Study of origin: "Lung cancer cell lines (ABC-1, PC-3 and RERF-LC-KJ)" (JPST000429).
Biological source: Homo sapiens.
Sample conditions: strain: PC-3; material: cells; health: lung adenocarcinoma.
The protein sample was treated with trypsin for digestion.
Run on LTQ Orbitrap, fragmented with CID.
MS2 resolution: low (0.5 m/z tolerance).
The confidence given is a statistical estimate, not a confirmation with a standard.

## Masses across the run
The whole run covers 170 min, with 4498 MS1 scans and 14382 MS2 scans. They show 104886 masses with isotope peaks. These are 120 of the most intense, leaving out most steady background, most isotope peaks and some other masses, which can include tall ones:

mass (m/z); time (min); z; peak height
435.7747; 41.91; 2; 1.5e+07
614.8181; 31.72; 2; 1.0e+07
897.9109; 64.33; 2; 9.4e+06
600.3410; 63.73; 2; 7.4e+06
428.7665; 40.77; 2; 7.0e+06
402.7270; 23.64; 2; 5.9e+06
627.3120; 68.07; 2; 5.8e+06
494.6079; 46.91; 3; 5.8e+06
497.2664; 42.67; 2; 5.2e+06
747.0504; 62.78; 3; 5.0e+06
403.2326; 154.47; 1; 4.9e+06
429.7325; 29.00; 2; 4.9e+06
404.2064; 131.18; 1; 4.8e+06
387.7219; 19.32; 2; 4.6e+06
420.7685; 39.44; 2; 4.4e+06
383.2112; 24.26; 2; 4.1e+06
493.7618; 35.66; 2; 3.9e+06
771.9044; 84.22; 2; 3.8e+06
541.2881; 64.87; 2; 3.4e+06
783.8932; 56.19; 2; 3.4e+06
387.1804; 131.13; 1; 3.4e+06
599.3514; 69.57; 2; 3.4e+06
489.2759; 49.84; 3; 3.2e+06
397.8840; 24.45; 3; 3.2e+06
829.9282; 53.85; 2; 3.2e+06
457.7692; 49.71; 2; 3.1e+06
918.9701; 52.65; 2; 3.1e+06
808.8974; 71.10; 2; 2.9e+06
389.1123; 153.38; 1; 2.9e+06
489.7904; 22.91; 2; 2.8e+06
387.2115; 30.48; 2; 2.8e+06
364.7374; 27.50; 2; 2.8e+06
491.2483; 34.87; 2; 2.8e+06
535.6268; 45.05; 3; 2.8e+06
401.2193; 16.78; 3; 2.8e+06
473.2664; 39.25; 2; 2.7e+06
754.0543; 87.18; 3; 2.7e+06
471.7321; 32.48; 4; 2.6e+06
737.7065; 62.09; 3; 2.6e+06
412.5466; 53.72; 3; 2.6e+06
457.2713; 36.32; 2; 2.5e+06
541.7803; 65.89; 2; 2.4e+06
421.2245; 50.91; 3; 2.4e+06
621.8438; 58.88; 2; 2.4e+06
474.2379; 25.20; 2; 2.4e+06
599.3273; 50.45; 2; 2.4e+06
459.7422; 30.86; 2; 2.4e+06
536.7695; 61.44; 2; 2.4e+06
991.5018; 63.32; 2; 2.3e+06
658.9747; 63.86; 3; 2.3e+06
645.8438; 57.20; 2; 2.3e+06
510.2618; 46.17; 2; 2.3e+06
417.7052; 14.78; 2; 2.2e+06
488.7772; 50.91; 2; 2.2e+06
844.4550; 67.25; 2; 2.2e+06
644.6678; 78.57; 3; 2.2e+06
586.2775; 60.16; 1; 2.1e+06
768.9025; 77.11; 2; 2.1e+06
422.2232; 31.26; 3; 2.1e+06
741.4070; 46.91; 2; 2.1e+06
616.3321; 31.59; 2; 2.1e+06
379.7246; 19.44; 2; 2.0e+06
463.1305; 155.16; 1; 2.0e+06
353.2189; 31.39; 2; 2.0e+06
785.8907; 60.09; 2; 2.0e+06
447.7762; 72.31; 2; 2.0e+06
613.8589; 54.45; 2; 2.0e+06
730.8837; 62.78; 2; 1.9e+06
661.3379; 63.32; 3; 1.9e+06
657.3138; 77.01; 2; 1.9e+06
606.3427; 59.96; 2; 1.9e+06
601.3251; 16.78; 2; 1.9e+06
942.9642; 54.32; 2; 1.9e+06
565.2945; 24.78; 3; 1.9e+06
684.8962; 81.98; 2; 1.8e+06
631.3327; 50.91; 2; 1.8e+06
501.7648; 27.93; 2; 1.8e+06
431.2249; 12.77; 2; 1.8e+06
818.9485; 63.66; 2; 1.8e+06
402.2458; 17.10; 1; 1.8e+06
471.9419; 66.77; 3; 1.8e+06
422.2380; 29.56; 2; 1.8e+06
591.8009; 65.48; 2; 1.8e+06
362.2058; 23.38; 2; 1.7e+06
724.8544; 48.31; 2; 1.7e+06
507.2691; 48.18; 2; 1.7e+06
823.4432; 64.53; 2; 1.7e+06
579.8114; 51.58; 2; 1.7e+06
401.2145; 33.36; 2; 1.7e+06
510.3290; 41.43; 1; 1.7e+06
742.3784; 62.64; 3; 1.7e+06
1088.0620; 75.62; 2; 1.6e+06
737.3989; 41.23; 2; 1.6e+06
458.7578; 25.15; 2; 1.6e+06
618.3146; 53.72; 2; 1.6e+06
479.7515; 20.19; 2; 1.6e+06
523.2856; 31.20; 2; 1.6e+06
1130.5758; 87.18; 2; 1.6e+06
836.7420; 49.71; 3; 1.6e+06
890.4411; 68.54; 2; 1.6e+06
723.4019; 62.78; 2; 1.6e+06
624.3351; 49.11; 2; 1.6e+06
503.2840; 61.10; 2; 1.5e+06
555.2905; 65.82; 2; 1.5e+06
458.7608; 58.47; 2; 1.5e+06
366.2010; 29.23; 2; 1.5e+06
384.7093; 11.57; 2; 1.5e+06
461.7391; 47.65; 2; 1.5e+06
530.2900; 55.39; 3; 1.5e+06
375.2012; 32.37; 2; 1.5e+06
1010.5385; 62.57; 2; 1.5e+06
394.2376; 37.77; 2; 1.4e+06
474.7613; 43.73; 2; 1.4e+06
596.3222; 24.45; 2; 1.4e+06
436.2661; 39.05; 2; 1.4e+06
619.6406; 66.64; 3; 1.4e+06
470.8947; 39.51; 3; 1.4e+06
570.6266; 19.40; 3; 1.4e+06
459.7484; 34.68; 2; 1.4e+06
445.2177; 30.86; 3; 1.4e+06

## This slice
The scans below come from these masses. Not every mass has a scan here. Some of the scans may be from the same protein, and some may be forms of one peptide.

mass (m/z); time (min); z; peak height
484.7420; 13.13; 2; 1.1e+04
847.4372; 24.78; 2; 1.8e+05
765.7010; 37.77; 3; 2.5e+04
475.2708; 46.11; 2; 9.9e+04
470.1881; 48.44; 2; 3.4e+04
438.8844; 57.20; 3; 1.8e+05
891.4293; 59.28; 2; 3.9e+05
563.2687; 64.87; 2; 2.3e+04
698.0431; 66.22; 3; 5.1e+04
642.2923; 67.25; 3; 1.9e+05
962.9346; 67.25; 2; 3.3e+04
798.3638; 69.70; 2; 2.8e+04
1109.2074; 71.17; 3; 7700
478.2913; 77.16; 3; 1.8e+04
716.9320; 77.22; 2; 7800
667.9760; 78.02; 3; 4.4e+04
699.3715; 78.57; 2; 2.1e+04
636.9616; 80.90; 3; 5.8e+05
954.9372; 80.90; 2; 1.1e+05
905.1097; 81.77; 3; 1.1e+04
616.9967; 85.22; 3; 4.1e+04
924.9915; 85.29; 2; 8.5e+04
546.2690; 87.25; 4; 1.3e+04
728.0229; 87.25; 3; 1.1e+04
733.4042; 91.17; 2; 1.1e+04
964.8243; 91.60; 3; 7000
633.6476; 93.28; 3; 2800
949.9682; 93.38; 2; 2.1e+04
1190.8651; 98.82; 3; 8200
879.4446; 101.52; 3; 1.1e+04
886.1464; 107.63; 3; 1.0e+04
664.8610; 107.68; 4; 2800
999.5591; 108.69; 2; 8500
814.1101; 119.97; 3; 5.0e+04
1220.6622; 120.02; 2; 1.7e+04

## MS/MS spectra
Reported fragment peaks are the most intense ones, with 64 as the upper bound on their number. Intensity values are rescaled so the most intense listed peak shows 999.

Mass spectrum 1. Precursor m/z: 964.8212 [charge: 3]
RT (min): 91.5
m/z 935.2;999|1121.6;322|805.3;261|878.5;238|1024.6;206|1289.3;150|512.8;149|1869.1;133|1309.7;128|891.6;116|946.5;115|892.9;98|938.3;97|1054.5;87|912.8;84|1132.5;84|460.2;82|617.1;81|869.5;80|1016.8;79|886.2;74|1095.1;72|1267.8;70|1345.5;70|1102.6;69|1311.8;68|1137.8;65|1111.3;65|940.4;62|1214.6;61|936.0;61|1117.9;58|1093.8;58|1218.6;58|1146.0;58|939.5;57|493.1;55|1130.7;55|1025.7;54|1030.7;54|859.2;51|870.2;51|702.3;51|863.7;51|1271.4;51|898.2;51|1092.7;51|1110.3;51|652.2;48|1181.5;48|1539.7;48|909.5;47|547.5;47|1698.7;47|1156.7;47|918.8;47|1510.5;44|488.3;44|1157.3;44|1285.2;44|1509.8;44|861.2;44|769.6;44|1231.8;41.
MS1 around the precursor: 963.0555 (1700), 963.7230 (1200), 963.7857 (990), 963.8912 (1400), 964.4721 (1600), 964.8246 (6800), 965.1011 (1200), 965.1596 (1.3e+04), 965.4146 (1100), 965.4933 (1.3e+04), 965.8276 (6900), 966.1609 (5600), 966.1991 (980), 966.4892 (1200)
Sequences that fit:
- RVEPPELPADLQHWISYNEASSQLL [probable, 85%]
- something unlisted [outside chance, 15%]
Ion assignments:
* 460.2 = y4
* 891.6 = b15(2+)
* 935.2 = b16(2+)
* 1016.8 = b17(2+)
* 1024.6 = y9
* 1025.7 = y9 13C
* 1869.1 = b16

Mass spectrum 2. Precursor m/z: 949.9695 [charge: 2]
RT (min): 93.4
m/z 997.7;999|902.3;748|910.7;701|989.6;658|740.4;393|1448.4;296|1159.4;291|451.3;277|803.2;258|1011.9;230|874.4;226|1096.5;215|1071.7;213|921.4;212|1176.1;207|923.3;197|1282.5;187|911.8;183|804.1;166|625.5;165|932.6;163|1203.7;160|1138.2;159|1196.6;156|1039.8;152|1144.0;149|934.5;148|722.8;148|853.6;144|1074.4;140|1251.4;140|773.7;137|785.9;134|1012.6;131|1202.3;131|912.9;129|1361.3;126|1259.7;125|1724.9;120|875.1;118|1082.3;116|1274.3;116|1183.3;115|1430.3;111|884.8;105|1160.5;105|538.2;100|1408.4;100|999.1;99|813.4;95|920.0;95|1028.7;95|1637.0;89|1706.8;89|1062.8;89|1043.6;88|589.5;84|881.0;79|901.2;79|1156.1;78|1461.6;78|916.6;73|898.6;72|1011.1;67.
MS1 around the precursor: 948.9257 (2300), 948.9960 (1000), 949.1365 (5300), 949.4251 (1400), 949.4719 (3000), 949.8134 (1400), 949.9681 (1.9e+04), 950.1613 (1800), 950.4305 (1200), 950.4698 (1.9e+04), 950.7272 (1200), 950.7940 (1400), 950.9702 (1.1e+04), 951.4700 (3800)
Sequences that fit:
- DVMSALWVSGLDSSYLR [secure, 99%]
Ion assignments:
* 451.3 = y3
* 538.2 = y4
* 625.5 = y5
* 740.4 = y6
* 803.2 = b7
* 804.1 = b7 13C
* 853.6 = y7
* 902.3 = b8
* 910.7 = y8
* 911.8 = y8 13C
* 989.6 = b9
* 997.7 = y9
* 1096.5 = y10
* 1159.4 = b11
* 1160.5 = b11 13C
* 1282.5 = y11
* 1706.8 = b16-H2O
* 1724.9 = b16

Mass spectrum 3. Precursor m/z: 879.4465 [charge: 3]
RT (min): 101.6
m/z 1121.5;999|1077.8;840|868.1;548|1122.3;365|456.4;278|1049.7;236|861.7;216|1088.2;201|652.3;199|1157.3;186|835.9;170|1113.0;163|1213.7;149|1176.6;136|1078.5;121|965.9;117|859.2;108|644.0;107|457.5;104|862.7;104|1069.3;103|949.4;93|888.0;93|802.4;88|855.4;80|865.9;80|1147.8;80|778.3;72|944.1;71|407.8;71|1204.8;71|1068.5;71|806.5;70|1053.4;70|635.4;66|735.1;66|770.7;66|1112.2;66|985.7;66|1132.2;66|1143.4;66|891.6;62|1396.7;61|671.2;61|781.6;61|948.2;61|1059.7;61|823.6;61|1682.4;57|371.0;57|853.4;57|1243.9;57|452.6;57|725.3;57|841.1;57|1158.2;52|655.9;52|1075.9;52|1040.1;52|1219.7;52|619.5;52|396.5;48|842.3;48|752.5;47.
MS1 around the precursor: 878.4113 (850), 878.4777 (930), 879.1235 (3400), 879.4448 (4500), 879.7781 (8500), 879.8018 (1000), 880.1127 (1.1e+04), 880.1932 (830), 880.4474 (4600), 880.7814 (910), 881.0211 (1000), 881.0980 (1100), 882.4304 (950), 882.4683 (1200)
Sequences that fit:
- ELQKGKGAAAAAAASGAAGGGGGGAGAGAPGGGR [probable, 90%]
Ion assignments:
* 802.4 = b32(3+)
* 806.5 = y23(2+)
* 868.1 = b22-H2O(2+)
* 1069.3 = y30(2+)
* 1078.5 = b12-H2O

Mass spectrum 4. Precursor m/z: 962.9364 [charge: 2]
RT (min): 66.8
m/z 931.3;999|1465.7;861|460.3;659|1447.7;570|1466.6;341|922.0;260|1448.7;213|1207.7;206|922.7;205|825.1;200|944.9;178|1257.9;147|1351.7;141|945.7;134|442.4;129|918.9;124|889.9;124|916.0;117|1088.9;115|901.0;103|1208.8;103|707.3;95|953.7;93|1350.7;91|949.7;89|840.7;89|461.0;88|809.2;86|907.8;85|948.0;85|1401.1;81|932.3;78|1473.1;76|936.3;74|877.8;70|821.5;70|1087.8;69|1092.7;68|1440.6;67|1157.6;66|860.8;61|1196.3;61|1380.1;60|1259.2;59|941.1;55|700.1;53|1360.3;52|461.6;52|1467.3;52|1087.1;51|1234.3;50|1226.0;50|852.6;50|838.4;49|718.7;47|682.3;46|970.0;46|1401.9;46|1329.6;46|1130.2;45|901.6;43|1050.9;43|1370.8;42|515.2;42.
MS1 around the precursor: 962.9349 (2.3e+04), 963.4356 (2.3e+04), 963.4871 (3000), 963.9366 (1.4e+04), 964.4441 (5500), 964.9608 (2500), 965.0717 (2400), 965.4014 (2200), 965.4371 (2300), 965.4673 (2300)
Sequences that fit:
- EFTM(+15.99)AEIEHFVDPSEK [secure, 99%]
Ion assignments:
* 442.4 = y4-H2O
* 460.3 = y4
* 707.3 = b6-H2O
* 821.5 = y7
* 825.1 = y14(2+)
* 838.4 = b7
* 1329.6 = y11
* 1350.7 = b11
* 1447.7 = b12-H2O
* 1448.7 = b12-H2O 13C
* 1465.7 = b12
* 1466.6 = b12 13C

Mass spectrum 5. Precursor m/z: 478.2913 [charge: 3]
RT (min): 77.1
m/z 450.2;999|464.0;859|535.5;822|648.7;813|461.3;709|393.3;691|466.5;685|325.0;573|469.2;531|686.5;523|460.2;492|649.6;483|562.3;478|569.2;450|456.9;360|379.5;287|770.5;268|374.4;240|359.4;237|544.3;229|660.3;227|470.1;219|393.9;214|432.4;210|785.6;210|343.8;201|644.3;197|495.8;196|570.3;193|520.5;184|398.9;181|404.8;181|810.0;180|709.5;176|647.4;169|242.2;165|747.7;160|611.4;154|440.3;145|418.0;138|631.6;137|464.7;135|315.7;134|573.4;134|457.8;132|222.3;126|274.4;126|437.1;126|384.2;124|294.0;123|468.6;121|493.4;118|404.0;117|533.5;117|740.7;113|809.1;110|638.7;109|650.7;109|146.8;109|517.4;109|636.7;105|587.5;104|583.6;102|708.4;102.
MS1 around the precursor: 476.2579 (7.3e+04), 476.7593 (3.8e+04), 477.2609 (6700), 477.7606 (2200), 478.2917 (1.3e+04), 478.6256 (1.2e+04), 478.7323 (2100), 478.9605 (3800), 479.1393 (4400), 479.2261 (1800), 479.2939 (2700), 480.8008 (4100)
Sequences that fit:
- KPITFVVLASVMK [secure, 99%]
Ion assignments:
* 325.0 = y6(2+)
* 343.8 = b6(2+)
* 374.4 = y7(2+)
* 393.3 = b7(2+)
* 440.3 = b4
* 450.2 = b8(2+)
* 517.4 = y5-H2O
* 535.5 = y5
* 587.5 = b5
* 648.7 = y6
* 686.5 = b6
* 747.7 = y7
* 785.6 = b7

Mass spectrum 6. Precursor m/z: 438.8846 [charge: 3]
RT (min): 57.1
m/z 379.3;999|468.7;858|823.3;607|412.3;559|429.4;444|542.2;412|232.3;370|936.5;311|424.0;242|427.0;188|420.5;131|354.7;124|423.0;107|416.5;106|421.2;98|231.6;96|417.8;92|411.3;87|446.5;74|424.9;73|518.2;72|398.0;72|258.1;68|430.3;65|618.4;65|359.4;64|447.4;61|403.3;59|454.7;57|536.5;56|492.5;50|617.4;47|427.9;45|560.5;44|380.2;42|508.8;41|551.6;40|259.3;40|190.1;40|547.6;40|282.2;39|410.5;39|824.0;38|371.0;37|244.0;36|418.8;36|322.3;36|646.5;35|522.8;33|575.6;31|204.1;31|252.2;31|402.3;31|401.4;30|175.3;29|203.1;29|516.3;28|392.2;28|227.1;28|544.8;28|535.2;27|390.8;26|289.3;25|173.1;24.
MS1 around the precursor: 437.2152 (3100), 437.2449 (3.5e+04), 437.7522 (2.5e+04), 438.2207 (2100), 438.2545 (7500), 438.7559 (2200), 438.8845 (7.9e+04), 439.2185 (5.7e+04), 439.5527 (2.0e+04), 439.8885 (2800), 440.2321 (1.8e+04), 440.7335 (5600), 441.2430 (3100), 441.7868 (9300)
Sequences that fit:
- SRENLAGAHM(+15.99)GR [uncertain, 60%]
- something unlisted [uncertain, 40%]
Ion assignments:
* 175.3 = y1
* 232.3 = y2
* 379.3 = y3
* 380.2 = y3 13C
* 468.7 = b9(2+)
* 516.3 = y4
* 536.5 = y10(2+)
* 542.2 = b10(2+)
* 936.5 = b9

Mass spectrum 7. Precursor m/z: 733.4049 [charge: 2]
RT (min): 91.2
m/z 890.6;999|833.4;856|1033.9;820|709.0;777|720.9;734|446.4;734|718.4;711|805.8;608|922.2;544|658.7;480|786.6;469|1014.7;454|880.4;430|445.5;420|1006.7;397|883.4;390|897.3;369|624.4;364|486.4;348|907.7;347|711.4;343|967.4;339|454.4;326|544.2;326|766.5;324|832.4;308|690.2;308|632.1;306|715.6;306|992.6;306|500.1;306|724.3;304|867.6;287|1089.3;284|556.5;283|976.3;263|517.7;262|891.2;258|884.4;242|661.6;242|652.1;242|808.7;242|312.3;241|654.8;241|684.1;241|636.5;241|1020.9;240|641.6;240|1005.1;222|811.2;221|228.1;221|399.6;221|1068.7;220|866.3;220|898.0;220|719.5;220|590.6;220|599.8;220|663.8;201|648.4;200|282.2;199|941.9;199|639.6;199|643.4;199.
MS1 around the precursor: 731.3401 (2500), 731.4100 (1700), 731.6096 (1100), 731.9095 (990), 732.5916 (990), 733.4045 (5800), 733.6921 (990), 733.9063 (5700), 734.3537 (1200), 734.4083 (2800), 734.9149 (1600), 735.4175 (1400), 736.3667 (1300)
Sequences that fit:
- IGFDEVFVISLAR [probable, 95%]
Ion assignments:
* 446.4 = y4
* 517.7 = y9(2+)
* 641.6 = y6-NH3
* 643.4 = b6-H2O
* 658.7 = y6
* 661.6 = b6
* 805.8 = y7
* 808.7 = b7
* 907.7 = b8
* 1020.9 = b9
* 1033.9 = y9

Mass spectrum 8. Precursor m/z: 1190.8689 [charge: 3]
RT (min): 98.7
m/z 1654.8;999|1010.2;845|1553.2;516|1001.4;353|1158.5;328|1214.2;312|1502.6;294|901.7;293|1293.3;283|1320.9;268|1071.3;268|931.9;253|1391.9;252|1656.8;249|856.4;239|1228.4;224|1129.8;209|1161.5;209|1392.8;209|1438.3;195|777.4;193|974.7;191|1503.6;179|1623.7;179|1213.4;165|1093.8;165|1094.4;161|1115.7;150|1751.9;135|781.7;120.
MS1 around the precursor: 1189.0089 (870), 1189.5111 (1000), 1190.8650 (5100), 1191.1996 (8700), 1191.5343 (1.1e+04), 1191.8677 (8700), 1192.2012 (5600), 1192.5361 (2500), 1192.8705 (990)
Sequences that fit:
- GSDWLGDQDAIHYMTEQAPAAVVELENYGM(+15.99)PF [probable, 90%]
Ion assignments:
* 856.4 = y7-NH3
* 901.7 = b16-H2O(2+) or b16-NH3(2+)
* 974.7 = b17(2+)
* 1010.2 = b18(2+)
* 1093.8 = b20(2+)
* 1129.8 = b21(2+)
* 1158.5 = b11
* 1214.2 = y10
* 1228.4 = b23(2+)
* 1293.3 = b24(2+)
* 1623.7 = y15
* 1654.8 = b30(2+)
* 1751.9 = y16

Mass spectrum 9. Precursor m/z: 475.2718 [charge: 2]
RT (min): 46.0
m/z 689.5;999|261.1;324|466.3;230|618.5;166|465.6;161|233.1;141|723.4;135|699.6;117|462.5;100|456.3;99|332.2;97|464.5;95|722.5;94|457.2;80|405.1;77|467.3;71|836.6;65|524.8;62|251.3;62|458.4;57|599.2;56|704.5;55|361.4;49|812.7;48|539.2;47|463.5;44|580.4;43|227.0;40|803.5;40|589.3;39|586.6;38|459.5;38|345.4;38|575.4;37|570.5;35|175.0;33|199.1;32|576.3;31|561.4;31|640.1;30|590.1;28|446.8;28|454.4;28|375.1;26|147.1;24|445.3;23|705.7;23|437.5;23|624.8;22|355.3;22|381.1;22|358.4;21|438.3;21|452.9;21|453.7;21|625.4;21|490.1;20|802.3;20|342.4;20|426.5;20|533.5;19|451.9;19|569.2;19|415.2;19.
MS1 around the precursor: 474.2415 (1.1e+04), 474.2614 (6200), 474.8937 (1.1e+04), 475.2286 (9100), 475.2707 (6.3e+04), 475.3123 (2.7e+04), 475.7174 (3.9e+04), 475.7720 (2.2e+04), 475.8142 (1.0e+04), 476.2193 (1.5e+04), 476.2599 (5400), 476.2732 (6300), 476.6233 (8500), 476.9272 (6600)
Sequences that fit:
- FIGASLDVK [favoured, 75%]
- ILINDAYK [outside chance, 10%]
- something unlisted [outside chance, 15%]
The evidence is split between these peptides.
Ion assignments for the leading candidate:
* 147.1 = y1
* 233.1 = a2
* 261.1 = b2
* 456.3 = y4-H2O
* 466.3 = prec-H2O(2+)
* 589.3 = b6
* 689.5 = y7
* 704.5 = b7
* 803.5 = b8

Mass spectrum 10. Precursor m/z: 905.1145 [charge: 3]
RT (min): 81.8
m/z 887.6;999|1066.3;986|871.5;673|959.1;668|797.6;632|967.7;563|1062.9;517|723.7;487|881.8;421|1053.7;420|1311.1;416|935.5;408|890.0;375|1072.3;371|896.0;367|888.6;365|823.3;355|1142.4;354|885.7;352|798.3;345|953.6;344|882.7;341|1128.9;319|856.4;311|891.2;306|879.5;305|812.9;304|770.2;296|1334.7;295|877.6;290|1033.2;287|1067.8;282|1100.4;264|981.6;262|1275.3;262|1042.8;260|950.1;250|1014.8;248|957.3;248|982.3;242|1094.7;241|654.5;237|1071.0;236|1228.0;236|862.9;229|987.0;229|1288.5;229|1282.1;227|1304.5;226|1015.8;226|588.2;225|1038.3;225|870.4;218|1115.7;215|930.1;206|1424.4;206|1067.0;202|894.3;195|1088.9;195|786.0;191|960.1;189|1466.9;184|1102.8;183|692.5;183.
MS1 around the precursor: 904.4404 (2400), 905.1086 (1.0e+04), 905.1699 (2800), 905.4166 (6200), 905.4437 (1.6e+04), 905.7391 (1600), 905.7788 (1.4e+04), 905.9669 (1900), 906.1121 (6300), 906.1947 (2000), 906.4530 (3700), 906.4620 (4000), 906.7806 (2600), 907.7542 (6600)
Sequences that fit:
- YSLQSANASSLSSGQLKSPSLSQSQAS [uncertain, 55%]
- something unlisted [uncertain, 45%]
Ion assignments:
* 798.3 = b16(2+)
* 1304.5 = b26(2+)

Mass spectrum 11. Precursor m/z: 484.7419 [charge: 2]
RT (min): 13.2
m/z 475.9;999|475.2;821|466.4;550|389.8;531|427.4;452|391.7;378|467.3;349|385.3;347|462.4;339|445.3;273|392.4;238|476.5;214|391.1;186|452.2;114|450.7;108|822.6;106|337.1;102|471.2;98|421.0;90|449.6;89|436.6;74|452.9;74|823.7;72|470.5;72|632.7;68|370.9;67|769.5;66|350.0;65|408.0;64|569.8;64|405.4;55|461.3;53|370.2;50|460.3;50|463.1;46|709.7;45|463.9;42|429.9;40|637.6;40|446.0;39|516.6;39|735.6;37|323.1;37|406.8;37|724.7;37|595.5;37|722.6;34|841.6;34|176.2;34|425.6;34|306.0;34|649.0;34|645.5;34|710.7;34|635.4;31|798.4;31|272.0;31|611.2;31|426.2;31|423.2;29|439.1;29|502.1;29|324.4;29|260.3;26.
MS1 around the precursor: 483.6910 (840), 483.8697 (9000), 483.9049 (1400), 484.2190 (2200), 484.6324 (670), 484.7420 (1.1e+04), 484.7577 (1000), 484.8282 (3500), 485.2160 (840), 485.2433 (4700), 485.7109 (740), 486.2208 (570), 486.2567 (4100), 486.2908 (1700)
Sequences that fit:
- AQHEENIK [favoured, 80%]
- something unlisted [outside chance, 20%]
Ion assignments:
* 260.3 = y2
* 337.1 = b3
* 385.3 = y6(2+)
* 449.6 = y7(2+)
* 466.4 = b4
* 475.9 = prec-H2O(2+)
* 595.5 = b5
* 769.5 = y6
* 822.6 = b7
* 823.7 = b7 13C

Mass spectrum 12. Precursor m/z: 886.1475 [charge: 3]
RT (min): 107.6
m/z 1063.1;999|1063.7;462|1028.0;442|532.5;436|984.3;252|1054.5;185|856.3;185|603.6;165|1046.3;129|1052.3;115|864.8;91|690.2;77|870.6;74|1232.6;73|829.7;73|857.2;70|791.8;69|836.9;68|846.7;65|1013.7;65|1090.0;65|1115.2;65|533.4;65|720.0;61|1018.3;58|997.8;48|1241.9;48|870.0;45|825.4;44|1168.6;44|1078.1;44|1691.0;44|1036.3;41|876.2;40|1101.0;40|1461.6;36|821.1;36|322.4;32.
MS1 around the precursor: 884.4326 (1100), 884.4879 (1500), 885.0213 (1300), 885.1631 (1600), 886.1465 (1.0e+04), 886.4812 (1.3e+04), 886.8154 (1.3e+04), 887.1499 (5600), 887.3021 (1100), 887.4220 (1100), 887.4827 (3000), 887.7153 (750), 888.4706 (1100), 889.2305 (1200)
Sequences that fit:
- LYELNNLHALMAVVSGLQSAPIFR [probable, 90%]
Ion assignments:
* 322.4 = y2
* 532.5 = y4
* 533.4 = y4 13C
* 603.6 = y5
* 791.8 = b14(2+)
* 984.3 = b18(2+)
* 997.8 = b8
* 1028.0 = b19(2+)
* 1054.5 = b20-H2O(2+)
* 1063.1 = b20(2+)
* 1168.6 = b22(2+)
* 1241.9 = b23(2+)

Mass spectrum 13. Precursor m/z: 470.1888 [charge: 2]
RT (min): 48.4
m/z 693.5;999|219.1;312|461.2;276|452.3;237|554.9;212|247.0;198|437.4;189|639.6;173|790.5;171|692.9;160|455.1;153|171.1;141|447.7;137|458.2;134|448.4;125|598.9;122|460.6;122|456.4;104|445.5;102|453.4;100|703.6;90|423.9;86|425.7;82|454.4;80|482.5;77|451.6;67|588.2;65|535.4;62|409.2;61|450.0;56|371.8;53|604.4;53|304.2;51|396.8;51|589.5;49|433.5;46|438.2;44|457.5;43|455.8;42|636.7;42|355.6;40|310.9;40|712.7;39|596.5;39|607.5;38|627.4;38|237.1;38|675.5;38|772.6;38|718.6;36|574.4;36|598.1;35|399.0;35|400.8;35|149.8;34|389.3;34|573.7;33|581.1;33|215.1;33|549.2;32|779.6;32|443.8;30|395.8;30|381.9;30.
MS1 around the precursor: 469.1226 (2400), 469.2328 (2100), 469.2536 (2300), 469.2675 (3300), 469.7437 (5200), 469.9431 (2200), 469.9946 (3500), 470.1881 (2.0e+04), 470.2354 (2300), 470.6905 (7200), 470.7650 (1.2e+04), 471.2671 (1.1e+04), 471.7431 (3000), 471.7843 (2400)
Sequences that fit:
- DMGYHVSM [probable, 90%]
Ion assignments:
* 219.1 = a2
* 237.1 = y2
* 247.0 = b2
* 304.2 = b3
* 461.2 = prec-H2O(2+)
* 604.4 = b5
* 693.5 = y6
* 703.6 = b6
* 790.5 = b7

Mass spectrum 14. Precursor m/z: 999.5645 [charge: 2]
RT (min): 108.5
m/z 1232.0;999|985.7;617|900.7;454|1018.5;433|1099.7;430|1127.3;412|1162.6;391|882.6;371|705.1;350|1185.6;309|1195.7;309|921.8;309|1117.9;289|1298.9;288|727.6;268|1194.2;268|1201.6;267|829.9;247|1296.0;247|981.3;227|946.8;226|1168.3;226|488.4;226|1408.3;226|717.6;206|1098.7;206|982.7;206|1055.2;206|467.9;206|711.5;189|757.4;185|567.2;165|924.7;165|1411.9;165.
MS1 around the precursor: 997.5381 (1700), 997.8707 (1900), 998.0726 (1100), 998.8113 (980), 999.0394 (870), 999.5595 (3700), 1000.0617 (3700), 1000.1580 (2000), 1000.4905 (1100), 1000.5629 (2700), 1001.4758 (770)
Sequences that fit:
- PSSVDTLLSPTALIDSILR [favoured, 80%]
- something unlisted [outside chance, 20%]
Ion assignments:
* 488.4 = y4
* 757.4 = y14(2+)
* 829.9 = y7
* 882.6 = b9-H2O or y8-H2O
* 900.7 = y8
* 1098.7 = b11 or y10
* 1185.6 = y11
* 1298.9 = y12
* 1411.9 = y13

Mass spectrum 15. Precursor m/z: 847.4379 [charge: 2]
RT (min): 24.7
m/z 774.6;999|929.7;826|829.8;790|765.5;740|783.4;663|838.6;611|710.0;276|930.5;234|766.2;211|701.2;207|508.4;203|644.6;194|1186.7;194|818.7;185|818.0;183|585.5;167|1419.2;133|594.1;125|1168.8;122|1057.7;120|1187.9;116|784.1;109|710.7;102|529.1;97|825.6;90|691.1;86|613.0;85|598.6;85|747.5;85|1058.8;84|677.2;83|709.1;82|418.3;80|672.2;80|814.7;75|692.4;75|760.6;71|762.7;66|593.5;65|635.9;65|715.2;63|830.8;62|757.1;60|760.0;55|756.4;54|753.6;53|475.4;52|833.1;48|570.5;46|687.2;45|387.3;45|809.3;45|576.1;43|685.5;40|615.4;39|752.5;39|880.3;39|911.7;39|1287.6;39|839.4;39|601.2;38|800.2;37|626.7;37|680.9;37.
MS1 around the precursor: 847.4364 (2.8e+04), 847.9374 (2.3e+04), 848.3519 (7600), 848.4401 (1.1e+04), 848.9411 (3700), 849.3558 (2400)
Sequences that fit:
- M(+15.99)EFLVEPVPKEGFR [favoured, 80%]
- something unlisted [outside chance, 20%]
Ion assignments:
* 508.4 = y4
* 594.1 = b10(2+)
* 635.9 = y11(2+)
* 747.5 = b6-H2O
* 765.5 = b6
* 814.7 = y7-H2O
* 838.6 = prec-H2O(2+)
* 911.7 = y8-H2O
* 929.7 = y8
* 930.5 = y8 13C
* 1168.8 = b10-H2O
* 1186.7 = b10

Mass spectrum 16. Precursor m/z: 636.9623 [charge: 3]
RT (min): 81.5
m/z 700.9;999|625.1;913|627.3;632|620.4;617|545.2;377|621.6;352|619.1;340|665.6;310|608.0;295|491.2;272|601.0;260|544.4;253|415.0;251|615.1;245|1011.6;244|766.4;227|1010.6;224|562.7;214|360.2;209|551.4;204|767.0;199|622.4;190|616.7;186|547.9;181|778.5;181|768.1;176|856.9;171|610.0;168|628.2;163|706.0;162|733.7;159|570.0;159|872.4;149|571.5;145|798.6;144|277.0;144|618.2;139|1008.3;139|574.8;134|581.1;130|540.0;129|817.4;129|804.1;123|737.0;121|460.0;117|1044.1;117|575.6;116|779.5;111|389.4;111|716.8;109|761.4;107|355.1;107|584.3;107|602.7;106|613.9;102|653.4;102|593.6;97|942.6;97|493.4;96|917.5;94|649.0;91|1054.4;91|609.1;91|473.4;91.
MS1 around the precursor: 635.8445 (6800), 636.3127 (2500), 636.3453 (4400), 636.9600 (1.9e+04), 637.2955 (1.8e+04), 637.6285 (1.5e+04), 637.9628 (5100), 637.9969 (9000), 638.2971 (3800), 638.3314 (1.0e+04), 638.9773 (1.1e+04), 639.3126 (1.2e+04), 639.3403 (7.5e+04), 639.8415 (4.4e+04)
Sequences that fit:
- EFTMAEIEHFVDPSEK [secure, 99%]
Ion assignments:
* 277.0 = b2
* 360.2 = b3-H2O
* 460.0 = y4
* 491.2 = b4-H2O
* 544.4 = y9(2+)
* 545.2 = b9(2+) or y14(3+)
* 601.0 = y10(2+)
* 665.6 = y11(2+)
* 700.9 = y12(2+)
* 766.4 = y13(2+)

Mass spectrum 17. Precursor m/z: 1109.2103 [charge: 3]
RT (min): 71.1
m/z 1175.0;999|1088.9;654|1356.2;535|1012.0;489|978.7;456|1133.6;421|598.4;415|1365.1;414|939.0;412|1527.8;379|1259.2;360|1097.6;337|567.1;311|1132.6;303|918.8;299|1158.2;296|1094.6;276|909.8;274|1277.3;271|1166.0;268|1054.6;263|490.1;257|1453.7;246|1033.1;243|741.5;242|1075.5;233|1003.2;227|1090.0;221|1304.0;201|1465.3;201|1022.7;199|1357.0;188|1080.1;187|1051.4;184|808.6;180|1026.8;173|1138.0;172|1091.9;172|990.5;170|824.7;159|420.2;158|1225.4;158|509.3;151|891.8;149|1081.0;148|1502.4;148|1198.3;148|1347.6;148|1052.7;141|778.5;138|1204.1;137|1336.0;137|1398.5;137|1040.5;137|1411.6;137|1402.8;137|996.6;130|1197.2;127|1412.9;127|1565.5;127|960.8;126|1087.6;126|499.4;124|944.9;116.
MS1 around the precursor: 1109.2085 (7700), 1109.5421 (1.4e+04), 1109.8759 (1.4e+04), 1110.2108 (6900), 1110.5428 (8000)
Sequences that fit:
- SEGTFGIHVAENPSIQLLEGNPGPPADPDGGPR [favoured, 75%]
- something unlisted [outside chance, 25%]
Ion assignments:
* 567.1 = y12(2+)
* 598.4 = y6
* 978.7 = y10
* 1003.2 = b19-H2O(2+)
* 1012.0 = b19(2+)
* 1040.5 = b20(2+)
* 1088.9 = b21-H2O(2+)
* 1097.6 = b21(2+)
* 1132.6 = y12
* 1175.0 = b23(2+)
* 1365.1 = b27(2+)
* 1402.8 = y28(2+)
* 1527.8 = b31(2+)

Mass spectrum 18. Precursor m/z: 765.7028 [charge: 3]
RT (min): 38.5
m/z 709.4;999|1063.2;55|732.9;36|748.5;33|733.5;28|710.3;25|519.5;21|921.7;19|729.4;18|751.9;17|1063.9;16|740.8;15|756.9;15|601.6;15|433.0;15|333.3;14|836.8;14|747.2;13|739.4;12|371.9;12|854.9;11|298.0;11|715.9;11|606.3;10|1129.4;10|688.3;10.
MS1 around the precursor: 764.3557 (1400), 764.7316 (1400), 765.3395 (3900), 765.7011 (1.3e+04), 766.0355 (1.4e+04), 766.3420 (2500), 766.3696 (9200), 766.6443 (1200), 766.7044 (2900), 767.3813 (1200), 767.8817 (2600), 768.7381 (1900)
Sequences that fit:
- AGAPRGGGGGGGGAGEPGGAERAAGTSR [uncertain, 60%]
- something unlisted [uncertain, 40%]
Ion assignments:
* 519.5 = b15(2+)

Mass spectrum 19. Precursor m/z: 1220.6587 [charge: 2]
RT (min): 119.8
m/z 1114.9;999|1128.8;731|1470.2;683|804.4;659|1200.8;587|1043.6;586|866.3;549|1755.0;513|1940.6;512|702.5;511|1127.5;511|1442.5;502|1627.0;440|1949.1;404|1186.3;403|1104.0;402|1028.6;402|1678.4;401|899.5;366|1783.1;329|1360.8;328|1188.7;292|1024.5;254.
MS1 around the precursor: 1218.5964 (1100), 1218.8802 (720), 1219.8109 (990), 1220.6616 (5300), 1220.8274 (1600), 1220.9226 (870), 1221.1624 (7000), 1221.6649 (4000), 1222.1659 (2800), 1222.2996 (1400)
Sequences that fit:
- LNEDTIQDVVQAADLLLLTDLK [probable, 90%]
Ion assignments:
* 702.5 = y6
* 1028.6 = b9
* 1043.6 = y9
* 1114.9 = y10
* 1127.5 = b10
* 1627.0 = y15
* 1755.0 = y16

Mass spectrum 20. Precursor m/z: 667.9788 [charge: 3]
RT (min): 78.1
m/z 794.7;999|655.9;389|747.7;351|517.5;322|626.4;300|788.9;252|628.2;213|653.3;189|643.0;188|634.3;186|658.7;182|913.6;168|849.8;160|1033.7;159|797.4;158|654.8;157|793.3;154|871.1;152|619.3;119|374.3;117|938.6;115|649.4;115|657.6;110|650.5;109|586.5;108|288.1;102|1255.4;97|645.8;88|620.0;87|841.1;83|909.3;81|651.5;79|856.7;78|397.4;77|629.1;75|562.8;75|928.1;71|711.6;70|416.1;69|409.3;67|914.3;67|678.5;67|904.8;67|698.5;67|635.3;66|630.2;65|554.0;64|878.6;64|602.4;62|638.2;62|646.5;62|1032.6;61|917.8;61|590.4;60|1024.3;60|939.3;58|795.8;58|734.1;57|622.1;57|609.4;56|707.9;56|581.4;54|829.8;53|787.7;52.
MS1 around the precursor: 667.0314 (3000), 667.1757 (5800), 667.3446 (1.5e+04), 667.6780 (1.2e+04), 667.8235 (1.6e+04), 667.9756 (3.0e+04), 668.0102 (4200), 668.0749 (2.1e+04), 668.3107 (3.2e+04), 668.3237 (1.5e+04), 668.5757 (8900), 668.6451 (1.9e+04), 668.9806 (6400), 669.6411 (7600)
Sequences that fit:
- DQAHFYFSQMPQIFDK [outside chance, 35%]
- (+42.01)-MTELETAM(+15.99)GMIIDVFSR [outside chance, 20%]
- (+42.01)-MTELETAMGM(+15.99)IIDVFSR [outside chance, 10%]
- something unlisted [outside chance, 35%]
Ion assignments for the leading candidate:
* 374.3 = y6(2+)
* 409.3 = y3
* 562.8 = b9(2+)
* 619.3 = b10-H2O(2+)
* 628.2 = b10(2+)
* 747.7 = y6
* 797.4 = b13(2+)
* 871.1 = b14(2+) or y14-H2O(2+)
* 878.6 = y7
* 909.3 = b7
* 1255.4 = b10

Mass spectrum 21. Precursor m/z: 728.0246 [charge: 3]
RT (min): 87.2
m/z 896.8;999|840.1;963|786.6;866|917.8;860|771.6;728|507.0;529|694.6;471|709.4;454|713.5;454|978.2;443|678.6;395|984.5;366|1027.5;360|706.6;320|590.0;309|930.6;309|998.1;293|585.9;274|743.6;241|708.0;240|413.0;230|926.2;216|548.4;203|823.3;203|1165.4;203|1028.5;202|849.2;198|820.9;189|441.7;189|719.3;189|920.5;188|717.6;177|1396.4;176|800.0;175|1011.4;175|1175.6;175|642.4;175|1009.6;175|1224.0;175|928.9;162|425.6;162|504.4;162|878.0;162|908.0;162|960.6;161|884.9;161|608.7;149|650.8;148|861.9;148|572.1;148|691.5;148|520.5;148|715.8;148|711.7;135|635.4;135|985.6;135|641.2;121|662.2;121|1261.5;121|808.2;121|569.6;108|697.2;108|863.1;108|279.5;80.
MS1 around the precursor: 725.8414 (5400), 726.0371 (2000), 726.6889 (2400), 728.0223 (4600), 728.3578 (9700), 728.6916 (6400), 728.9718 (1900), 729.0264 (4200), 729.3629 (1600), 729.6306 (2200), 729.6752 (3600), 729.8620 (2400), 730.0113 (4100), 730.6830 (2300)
Sequences that fit:
- LNYIHWVEDLIGHQDSDK [secure, 99%]
Ion assignments:
* 504.4 = b4
* 507.0 = y9(2+)
* 585.9 = b9(2+)
* 641.2 = b5 or b16(3+)
* 642.4 = b10(2+)
* 678.6 = y12(2+)
* 771.6 = y13(2+)
* 786.6 = y7
* 840.1 = y14(2+)
* 896.8 = y15(2+)
* 917.8 = b15(2+)
* 978.2 = y16(2+)
* 1009.6 = b17-H2O(2+)

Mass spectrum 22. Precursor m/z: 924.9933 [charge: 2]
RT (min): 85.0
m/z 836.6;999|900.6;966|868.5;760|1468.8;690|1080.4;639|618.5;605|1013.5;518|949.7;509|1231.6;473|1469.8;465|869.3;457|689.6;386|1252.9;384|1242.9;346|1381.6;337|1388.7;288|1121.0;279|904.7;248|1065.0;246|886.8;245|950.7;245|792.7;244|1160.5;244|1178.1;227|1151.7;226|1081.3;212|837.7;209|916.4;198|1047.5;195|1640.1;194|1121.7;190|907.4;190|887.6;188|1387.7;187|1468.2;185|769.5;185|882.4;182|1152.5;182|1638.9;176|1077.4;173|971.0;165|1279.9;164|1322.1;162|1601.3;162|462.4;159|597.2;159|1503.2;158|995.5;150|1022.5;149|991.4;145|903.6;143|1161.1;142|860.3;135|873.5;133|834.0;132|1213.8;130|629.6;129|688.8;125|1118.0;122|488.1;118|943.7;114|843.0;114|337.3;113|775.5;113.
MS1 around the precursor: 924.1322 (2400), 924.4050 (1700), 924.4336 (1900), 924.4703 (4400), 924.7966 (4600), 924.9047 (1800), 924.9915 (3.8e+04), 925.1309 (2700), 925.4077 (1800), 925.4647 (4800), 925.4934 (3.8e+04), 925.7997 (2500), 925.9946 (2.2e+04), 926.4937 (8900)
Sequences that fit:
- LPGISETAMIFAGVDVTK [secure, 99%]
Ion assignments:
* 462.4 = y4
* 597.2 = b6
* 618.5 = y6
* 689.6 = y7
* 769.5 = b8
* 836.6 = y8
* 837.7 = y8 13C
* 868.5 = y17(2+)
* 882.4 = b9-H2O
* 900.6 = b9
* 916.4 = prec-H2O(2+)
* 949.7 = y9
* 950.7 = y9 13C
* 995.5 = b10-H2O
* 1013.5 = b10
* 1080.4 = y10
* 1081.3 = y10 13C
* 1151.7 = y11
* 1152.5 = y11 13C
* 1213.8 = b12-H2O
* 1231.6 = b12
* 1252.9 = y12
* 1381.6 = y13
* 1387.7 = b14
* 1468.8 = y14
* 1469.8 = y14 13C
* 1638.9 = y16
* 1640.1 = y16 13C

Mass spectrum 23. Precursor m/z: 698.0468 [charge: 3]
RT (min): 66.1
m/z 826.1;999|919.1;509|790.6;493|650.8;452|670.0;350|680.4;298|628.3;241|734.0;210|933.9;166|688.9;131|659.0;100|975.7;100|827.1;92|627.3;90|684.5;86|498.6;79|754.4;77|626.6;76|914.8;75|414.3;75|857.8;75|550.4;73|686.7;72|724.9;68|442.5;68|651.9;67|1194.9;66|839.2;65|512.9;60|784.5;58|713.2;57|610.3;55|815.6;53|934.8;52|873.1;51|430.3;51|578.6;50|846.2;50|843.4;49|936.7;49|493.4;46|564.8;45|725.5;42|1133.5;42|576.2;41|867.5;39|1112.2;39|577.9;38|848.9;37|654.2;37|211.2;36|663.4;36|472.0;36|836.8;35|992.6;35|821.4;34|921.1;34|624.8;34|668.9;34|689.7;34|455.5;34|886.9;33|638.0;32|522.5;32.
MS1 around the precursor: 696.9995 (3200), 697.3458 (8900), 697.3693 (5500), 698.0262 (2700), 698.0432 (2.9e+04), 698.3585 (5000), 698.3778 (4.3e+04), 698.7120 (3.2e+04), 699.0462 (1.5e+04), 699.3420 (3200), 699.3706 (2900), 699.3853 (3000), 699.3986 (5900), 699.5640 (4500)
Sequences that fit:
- AALWALQGGTSVVIAN(+0.98)GTHPK [probable, 90%]
Ion assignments:
* 442.5 = b4
* 626.6 = b6
* 628.3 = b13(2+)
* 650.8 = y19(3+)
* 670.0 = y14(2+)
* 684.5 = b14(2+)
* 734.0 = y15(2+)
* 754.4 = b7
* 790.6 = y16(2+)
* 826.1 = y17(2+)
* 919.1 = y18(2+)
* 975.7 = y19(2+)

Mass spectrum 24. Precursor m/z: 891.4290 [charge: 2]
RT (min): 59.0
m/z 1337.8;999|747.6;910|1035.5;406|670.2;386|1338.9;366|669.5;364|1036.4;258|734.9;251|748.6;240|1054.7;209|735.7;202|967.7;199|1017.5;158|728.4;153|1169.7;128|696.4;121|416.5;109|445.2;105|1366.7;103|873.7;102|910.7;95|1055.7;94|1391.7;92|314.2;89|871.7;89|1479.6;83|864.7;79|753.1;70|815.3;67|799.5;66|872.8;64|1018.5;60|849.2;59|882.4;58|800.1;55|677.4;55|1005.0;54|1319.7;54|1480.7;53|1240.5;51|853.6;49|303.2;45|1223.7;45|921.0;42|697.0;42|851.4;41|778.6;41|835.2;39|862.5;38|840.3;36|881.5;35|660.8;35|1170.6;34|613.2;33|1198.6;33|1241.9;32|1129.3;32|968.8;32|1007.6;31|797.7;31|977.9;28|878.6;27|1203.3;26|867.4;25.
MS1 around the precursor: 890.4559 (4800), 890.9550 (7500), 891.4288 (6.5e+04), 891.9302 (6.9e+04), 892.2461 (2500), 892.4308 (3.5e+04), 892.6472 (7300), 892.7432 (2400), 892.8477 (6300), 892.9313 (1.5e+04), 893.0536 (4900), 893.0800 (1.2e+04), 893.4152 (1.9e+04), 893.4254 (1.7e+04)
Sequences that fit:
- LAEMPADSGYPAYLGAR [secure, 99%]
Ion assignments:
* 303.2 = y3
* 314.2 = b3
* 416.5 = y4
* 445.2 = b4
* 669.5 = y13(2+)
* 728.4 = b7
* 734.9 = y14(2+)
* 747.6 = y7
* 748.6 = y7 13C
* 799.5 = y15(2+)
* 815.3 = b8
* 835.2 = y16(2+)
* 910.7 = y8
* 967.7 = y9
* 968.8 = y9 13C
* 1007.6 = a10
* 1017.5 = b10-H2O
* 1018.5 = b10-H2O 13C
* 1035.5 = b10
* 1036.4 = b10 13C
* 1054.7 = y10
* 1055.7 = y10 13C
* 1169.7 = y11
* 1170.6 = y11 13C
* 1223.7 = y12-NH3
* 1319.7 = y13-H2O
* 1337.8 = y13
* 1338.9 = y13 13C
* 1366.7 = b13
* 1479.6 = b14
* 1480.7 = b14 13C

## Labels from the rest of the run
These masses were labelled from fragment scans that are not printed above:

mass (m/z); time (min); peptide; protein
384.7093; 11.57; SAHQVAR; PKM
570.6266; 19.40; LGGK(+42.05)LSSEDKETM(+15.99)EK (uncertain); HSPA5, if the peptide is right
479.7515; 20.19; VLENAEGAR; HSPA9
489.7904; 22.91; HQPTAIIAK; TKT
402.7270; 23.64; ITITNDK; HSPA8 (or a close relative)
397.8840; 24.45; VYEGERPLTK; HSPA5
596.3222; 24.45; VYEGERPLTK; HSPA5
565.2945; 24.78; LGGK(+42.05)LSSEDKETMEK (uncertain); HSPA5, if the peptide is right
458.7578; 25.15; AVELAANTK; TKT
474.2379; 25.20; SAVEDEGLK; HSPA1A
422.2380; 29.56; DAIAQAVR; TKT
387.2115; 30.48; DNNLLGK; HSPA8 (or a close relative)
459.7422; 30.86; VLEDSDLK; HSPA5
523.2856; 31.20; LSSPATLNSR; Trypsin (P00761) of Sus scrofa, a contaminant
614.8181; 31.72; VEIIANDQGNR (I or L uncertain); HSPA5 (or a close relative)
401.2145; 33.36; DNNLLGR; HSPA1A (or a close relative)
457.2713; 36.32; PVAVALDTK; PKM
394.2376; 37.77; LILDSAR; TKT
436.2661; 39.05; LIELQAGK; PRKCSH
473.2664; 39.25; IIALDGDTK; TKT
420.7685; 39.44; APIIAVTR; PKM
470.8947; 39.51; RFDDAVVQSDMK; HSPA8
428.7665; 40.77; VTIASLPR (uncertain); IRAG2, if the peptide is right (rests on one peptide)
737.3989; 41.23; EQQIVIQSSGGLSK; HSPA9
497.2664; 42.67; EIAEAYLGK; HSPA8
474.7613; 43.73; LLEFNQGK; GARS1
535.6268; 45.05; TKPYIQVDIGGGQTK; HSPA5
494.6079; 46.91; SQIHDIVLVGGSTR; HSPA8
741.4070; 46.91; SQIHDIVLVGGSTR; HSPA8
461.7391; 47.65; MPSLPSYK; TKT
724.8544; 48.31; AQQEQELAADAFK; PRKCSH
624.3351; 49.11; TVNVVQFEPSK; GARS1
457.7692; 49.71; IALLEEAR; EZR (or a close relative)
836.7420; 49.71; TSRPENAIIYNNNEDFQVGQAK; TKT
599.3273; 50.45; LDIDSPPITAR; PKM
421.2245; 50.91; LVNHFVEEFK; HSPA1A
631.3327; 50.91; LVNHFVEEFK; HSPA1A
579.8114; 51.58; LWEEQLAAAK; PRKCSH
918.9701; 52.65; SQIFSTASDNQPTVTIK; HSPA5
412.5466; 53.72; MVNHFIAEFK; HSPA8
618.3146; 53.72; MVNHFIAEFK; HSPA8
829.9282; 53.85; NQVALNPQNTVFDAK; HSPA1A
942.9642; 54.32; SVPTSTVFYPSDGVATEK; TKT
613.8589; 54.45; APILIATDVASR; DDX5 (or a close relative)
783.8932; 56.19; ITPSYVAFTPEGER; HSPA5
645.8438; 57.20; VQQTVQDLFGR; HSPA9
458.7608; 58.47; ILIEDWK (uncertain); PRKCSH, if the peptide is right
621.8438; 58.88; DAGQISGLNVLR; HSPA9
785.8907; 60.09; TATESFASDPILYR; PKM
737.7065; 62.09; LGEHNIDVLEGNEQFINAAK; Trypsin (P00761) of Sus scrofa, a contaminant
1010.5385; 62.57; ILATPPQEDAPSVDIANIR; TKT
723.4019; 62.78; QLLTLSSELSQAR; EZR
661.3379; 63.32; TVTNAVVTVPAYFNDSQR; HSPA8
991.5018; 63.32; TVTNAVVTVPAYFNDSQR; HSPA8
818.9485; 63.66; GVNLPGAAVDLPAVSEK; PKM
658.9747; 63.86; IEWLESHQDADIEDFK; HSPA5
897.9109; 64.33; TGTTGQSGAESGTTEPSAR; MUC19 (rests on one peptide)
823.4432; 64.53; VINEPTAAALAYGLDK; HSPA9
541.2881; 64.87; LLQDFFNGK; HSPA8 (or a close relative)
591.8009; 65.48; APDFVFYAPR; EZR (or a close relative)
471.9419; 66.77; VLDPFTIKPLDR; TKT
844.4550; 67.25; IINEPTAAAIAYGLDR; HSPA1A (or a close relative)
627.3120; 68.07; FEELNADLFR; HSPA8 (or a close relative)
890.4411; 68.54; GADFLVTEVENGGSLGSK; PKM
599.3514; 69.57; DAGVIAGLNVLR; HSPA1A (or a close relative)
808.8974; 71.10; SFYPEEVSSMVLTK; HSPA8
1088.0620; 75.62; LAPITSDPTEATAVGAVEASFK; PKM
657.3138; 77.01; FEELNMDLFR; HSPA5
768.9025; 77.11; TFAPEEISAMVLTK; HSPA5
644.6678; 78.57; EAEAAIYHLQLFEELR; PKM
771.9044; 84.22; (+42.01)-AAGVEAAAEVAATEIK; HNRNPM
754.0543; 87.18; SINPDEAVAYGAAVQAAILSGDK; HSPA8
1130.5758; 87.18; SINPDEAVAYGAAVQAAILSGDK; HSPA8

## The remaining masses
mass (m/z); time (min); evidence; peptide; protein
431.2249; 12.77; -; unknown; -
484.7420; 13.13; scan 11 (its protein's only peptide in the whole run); AQHEENIK (uncertain); GOLM2, if the peptide is right (rests on one peptide)
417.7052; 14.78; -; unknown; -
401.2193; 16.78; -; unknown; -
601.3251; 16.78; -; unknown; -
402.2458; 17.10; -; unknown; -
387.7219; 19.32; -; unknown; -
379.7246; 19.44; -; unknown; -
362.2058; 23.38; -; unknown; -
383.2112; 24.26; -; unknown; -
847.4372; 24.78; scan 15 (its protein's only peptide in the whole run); M(+15.99)EFLVEPVPKEGFR (uncertain); ENGASE, if the peptide is right (rests on one peptide)
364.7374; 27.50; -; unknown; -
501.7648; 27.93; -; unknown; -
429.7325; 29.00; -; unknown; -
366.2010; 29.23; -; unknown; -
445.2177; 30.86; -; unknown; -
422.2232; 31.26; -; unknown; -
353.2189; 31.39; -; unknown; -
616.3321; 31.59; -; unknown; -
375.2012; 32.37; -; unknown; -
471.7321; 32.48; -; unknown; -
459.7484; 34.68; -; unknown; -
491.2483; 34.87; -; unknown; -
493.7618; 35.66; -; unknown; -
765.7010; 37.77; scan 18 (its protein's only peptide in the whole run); AGAPRGGGGGGGGAGEPGGAERAAGTSR (uncertain); ADCY1, if the peptide is right (rests on one peptide)
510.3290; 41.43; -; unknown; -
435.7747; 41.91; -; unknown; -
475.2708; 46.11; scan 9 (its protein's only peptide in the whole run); FIGASLDVK (uncertain); TMEM117, if the peptide is right (rests on one peptide)
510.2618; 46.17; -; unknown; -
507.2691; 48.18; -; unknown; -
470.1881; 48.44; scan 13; DMGYHVSM; ATP6V1A
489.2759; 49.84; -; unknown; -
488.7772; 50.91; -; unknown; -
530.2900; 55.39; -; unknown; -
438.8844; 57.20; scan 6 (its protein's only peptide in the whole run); SRENLAGAHM(+15.99)GR (uncertain); PLCH2, if the peptide is right (rests on one peptide)
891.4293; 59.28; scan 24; LAEMPADSGYPAYLGAR; ATP6V1A
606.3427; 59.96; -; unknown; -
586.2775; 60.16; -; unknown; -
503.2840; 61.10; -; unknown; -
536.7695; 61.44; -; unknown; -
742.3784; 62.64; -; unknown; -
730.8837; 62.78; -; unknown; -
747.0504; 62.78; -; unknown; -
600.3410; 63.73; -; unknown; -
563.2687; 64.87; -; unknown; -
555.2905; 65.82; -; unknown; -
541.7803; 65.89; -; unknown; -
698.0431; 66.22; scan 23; AALWALQGGTSVVIAN(+0.98)GTHPK; ALDH18A1
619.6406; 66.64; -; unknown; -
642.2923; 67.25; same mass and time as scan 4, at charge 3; EFTM(+15.99)AEIEHFVDPSEK; GARS1
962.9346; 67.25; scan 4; EFTM(+15.99)AEIEHFVDPSEK; GARS1
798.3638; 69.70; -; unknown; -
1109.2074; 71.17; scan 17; SEGTFGIHVAENPSIQLLEGNPGPPADPDGGPR (uncertain); MAVS, if the peptide is right
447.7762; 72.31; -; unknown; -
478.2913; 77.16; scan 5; KPITFVVLASVMK; METTL16
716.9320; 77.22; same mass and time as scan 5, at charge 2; KPITFVVLASVMK; METTL16
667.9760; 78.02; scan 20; DQAHFYFSQMPQIFDK (only a guess); -
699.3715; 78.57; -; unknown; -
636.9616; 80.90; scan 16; EFTMAEIEHFVDPSEK; GARS1
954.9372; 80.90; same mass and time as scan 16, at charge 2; EFTMAEIEHFVDPSEK; GARS1
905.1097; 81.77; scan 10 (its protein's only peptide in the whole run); YSLQSANASSLSSGQLKSPSLSQSQAS (uncertain); ADNP, if the peptide is right (rests on one peptide)
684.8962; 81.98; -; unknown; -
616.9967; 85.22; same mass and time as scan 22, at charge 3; LPGISETAMIFAGVDVTK; SDHA
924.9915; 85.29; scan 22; LPGISETAMIFAGVDVTK; SDHA
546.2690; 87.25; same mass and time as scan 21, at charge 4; LNYIHWVEDLIGHQDSDK; METTL16
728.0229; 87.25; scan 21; LNYIHWVEDLIGHQDSDK; METTL16
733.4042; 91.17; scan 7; IGFDEVFVISLAR; CERCAM
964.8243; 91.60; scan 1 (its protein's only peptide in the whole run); RVEPPELPADLQHWISYNEASSQLL; THEM6 (rests on one peptide)
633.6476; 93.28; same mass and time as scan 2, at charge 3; DVMSALWVSGLDSSYLR; GAN
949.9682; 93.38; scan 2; DVMSALWVSGLDSSYLR; GAN
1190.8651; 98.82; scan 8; GSDWLGDQDAIHYMTEQAPAAVVELENYGM(+15.99)PF; SDHA
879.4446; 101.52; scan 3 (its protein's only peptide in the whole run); ELQKGKGAAAAAAASGAAGGGGGGAGAGAPGGGR; INTS3 (rests on one peptide)
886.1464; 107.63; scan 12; LYELNNLHALMAVVSGLQSAPIFR; RALGPS2
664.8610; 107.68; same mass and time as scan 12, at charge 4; LYELNNLHALMAVVSGLQSAPIFR; RALGPS2
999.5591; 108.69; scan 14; PSSVDTLLSPTALIDSILR (uncertain); HSF1, if the peptide is right
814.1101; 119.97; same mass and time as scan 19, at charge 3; LNEDTIQDVVQAADLLLLTDLK; GAN
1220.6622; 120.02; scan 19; LNEDTIQDVVQAADLLLLTDLK; GAN
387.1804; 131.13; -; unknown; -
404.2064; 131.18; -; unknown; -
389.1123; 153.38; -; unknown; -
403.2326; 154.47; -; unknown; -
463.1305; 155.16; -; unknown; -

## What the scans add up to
- Scans 2 and 19: 2 peptides of Gigaxonin (GAN, Q9H2C0). These scans cover residues 97-118 and 216-232 of its 597 residues.
- Scans 5 and 21: 2 peptides of RNA N(6)-adenosine-methyltransferase METTL16 (METTL16, Q86W50). These scans cover residues 83-100 and 310-322 of its 562 residues.
- Scans 8 and 22: 2 peptides of Succinate dehydrogenase [ubiquinone] flavoprotein subunit, mitochondrial (SDHA, P31040). These scans cover residues 129-160 and 380-397 of its 664 residues.
- Scans 13 and 24: 2 peptides of V-type proton ATPase catalytic subunit A (ATP6V1A, P38606). These scans cover residues 339-346 and 365-381 of its 617 residues.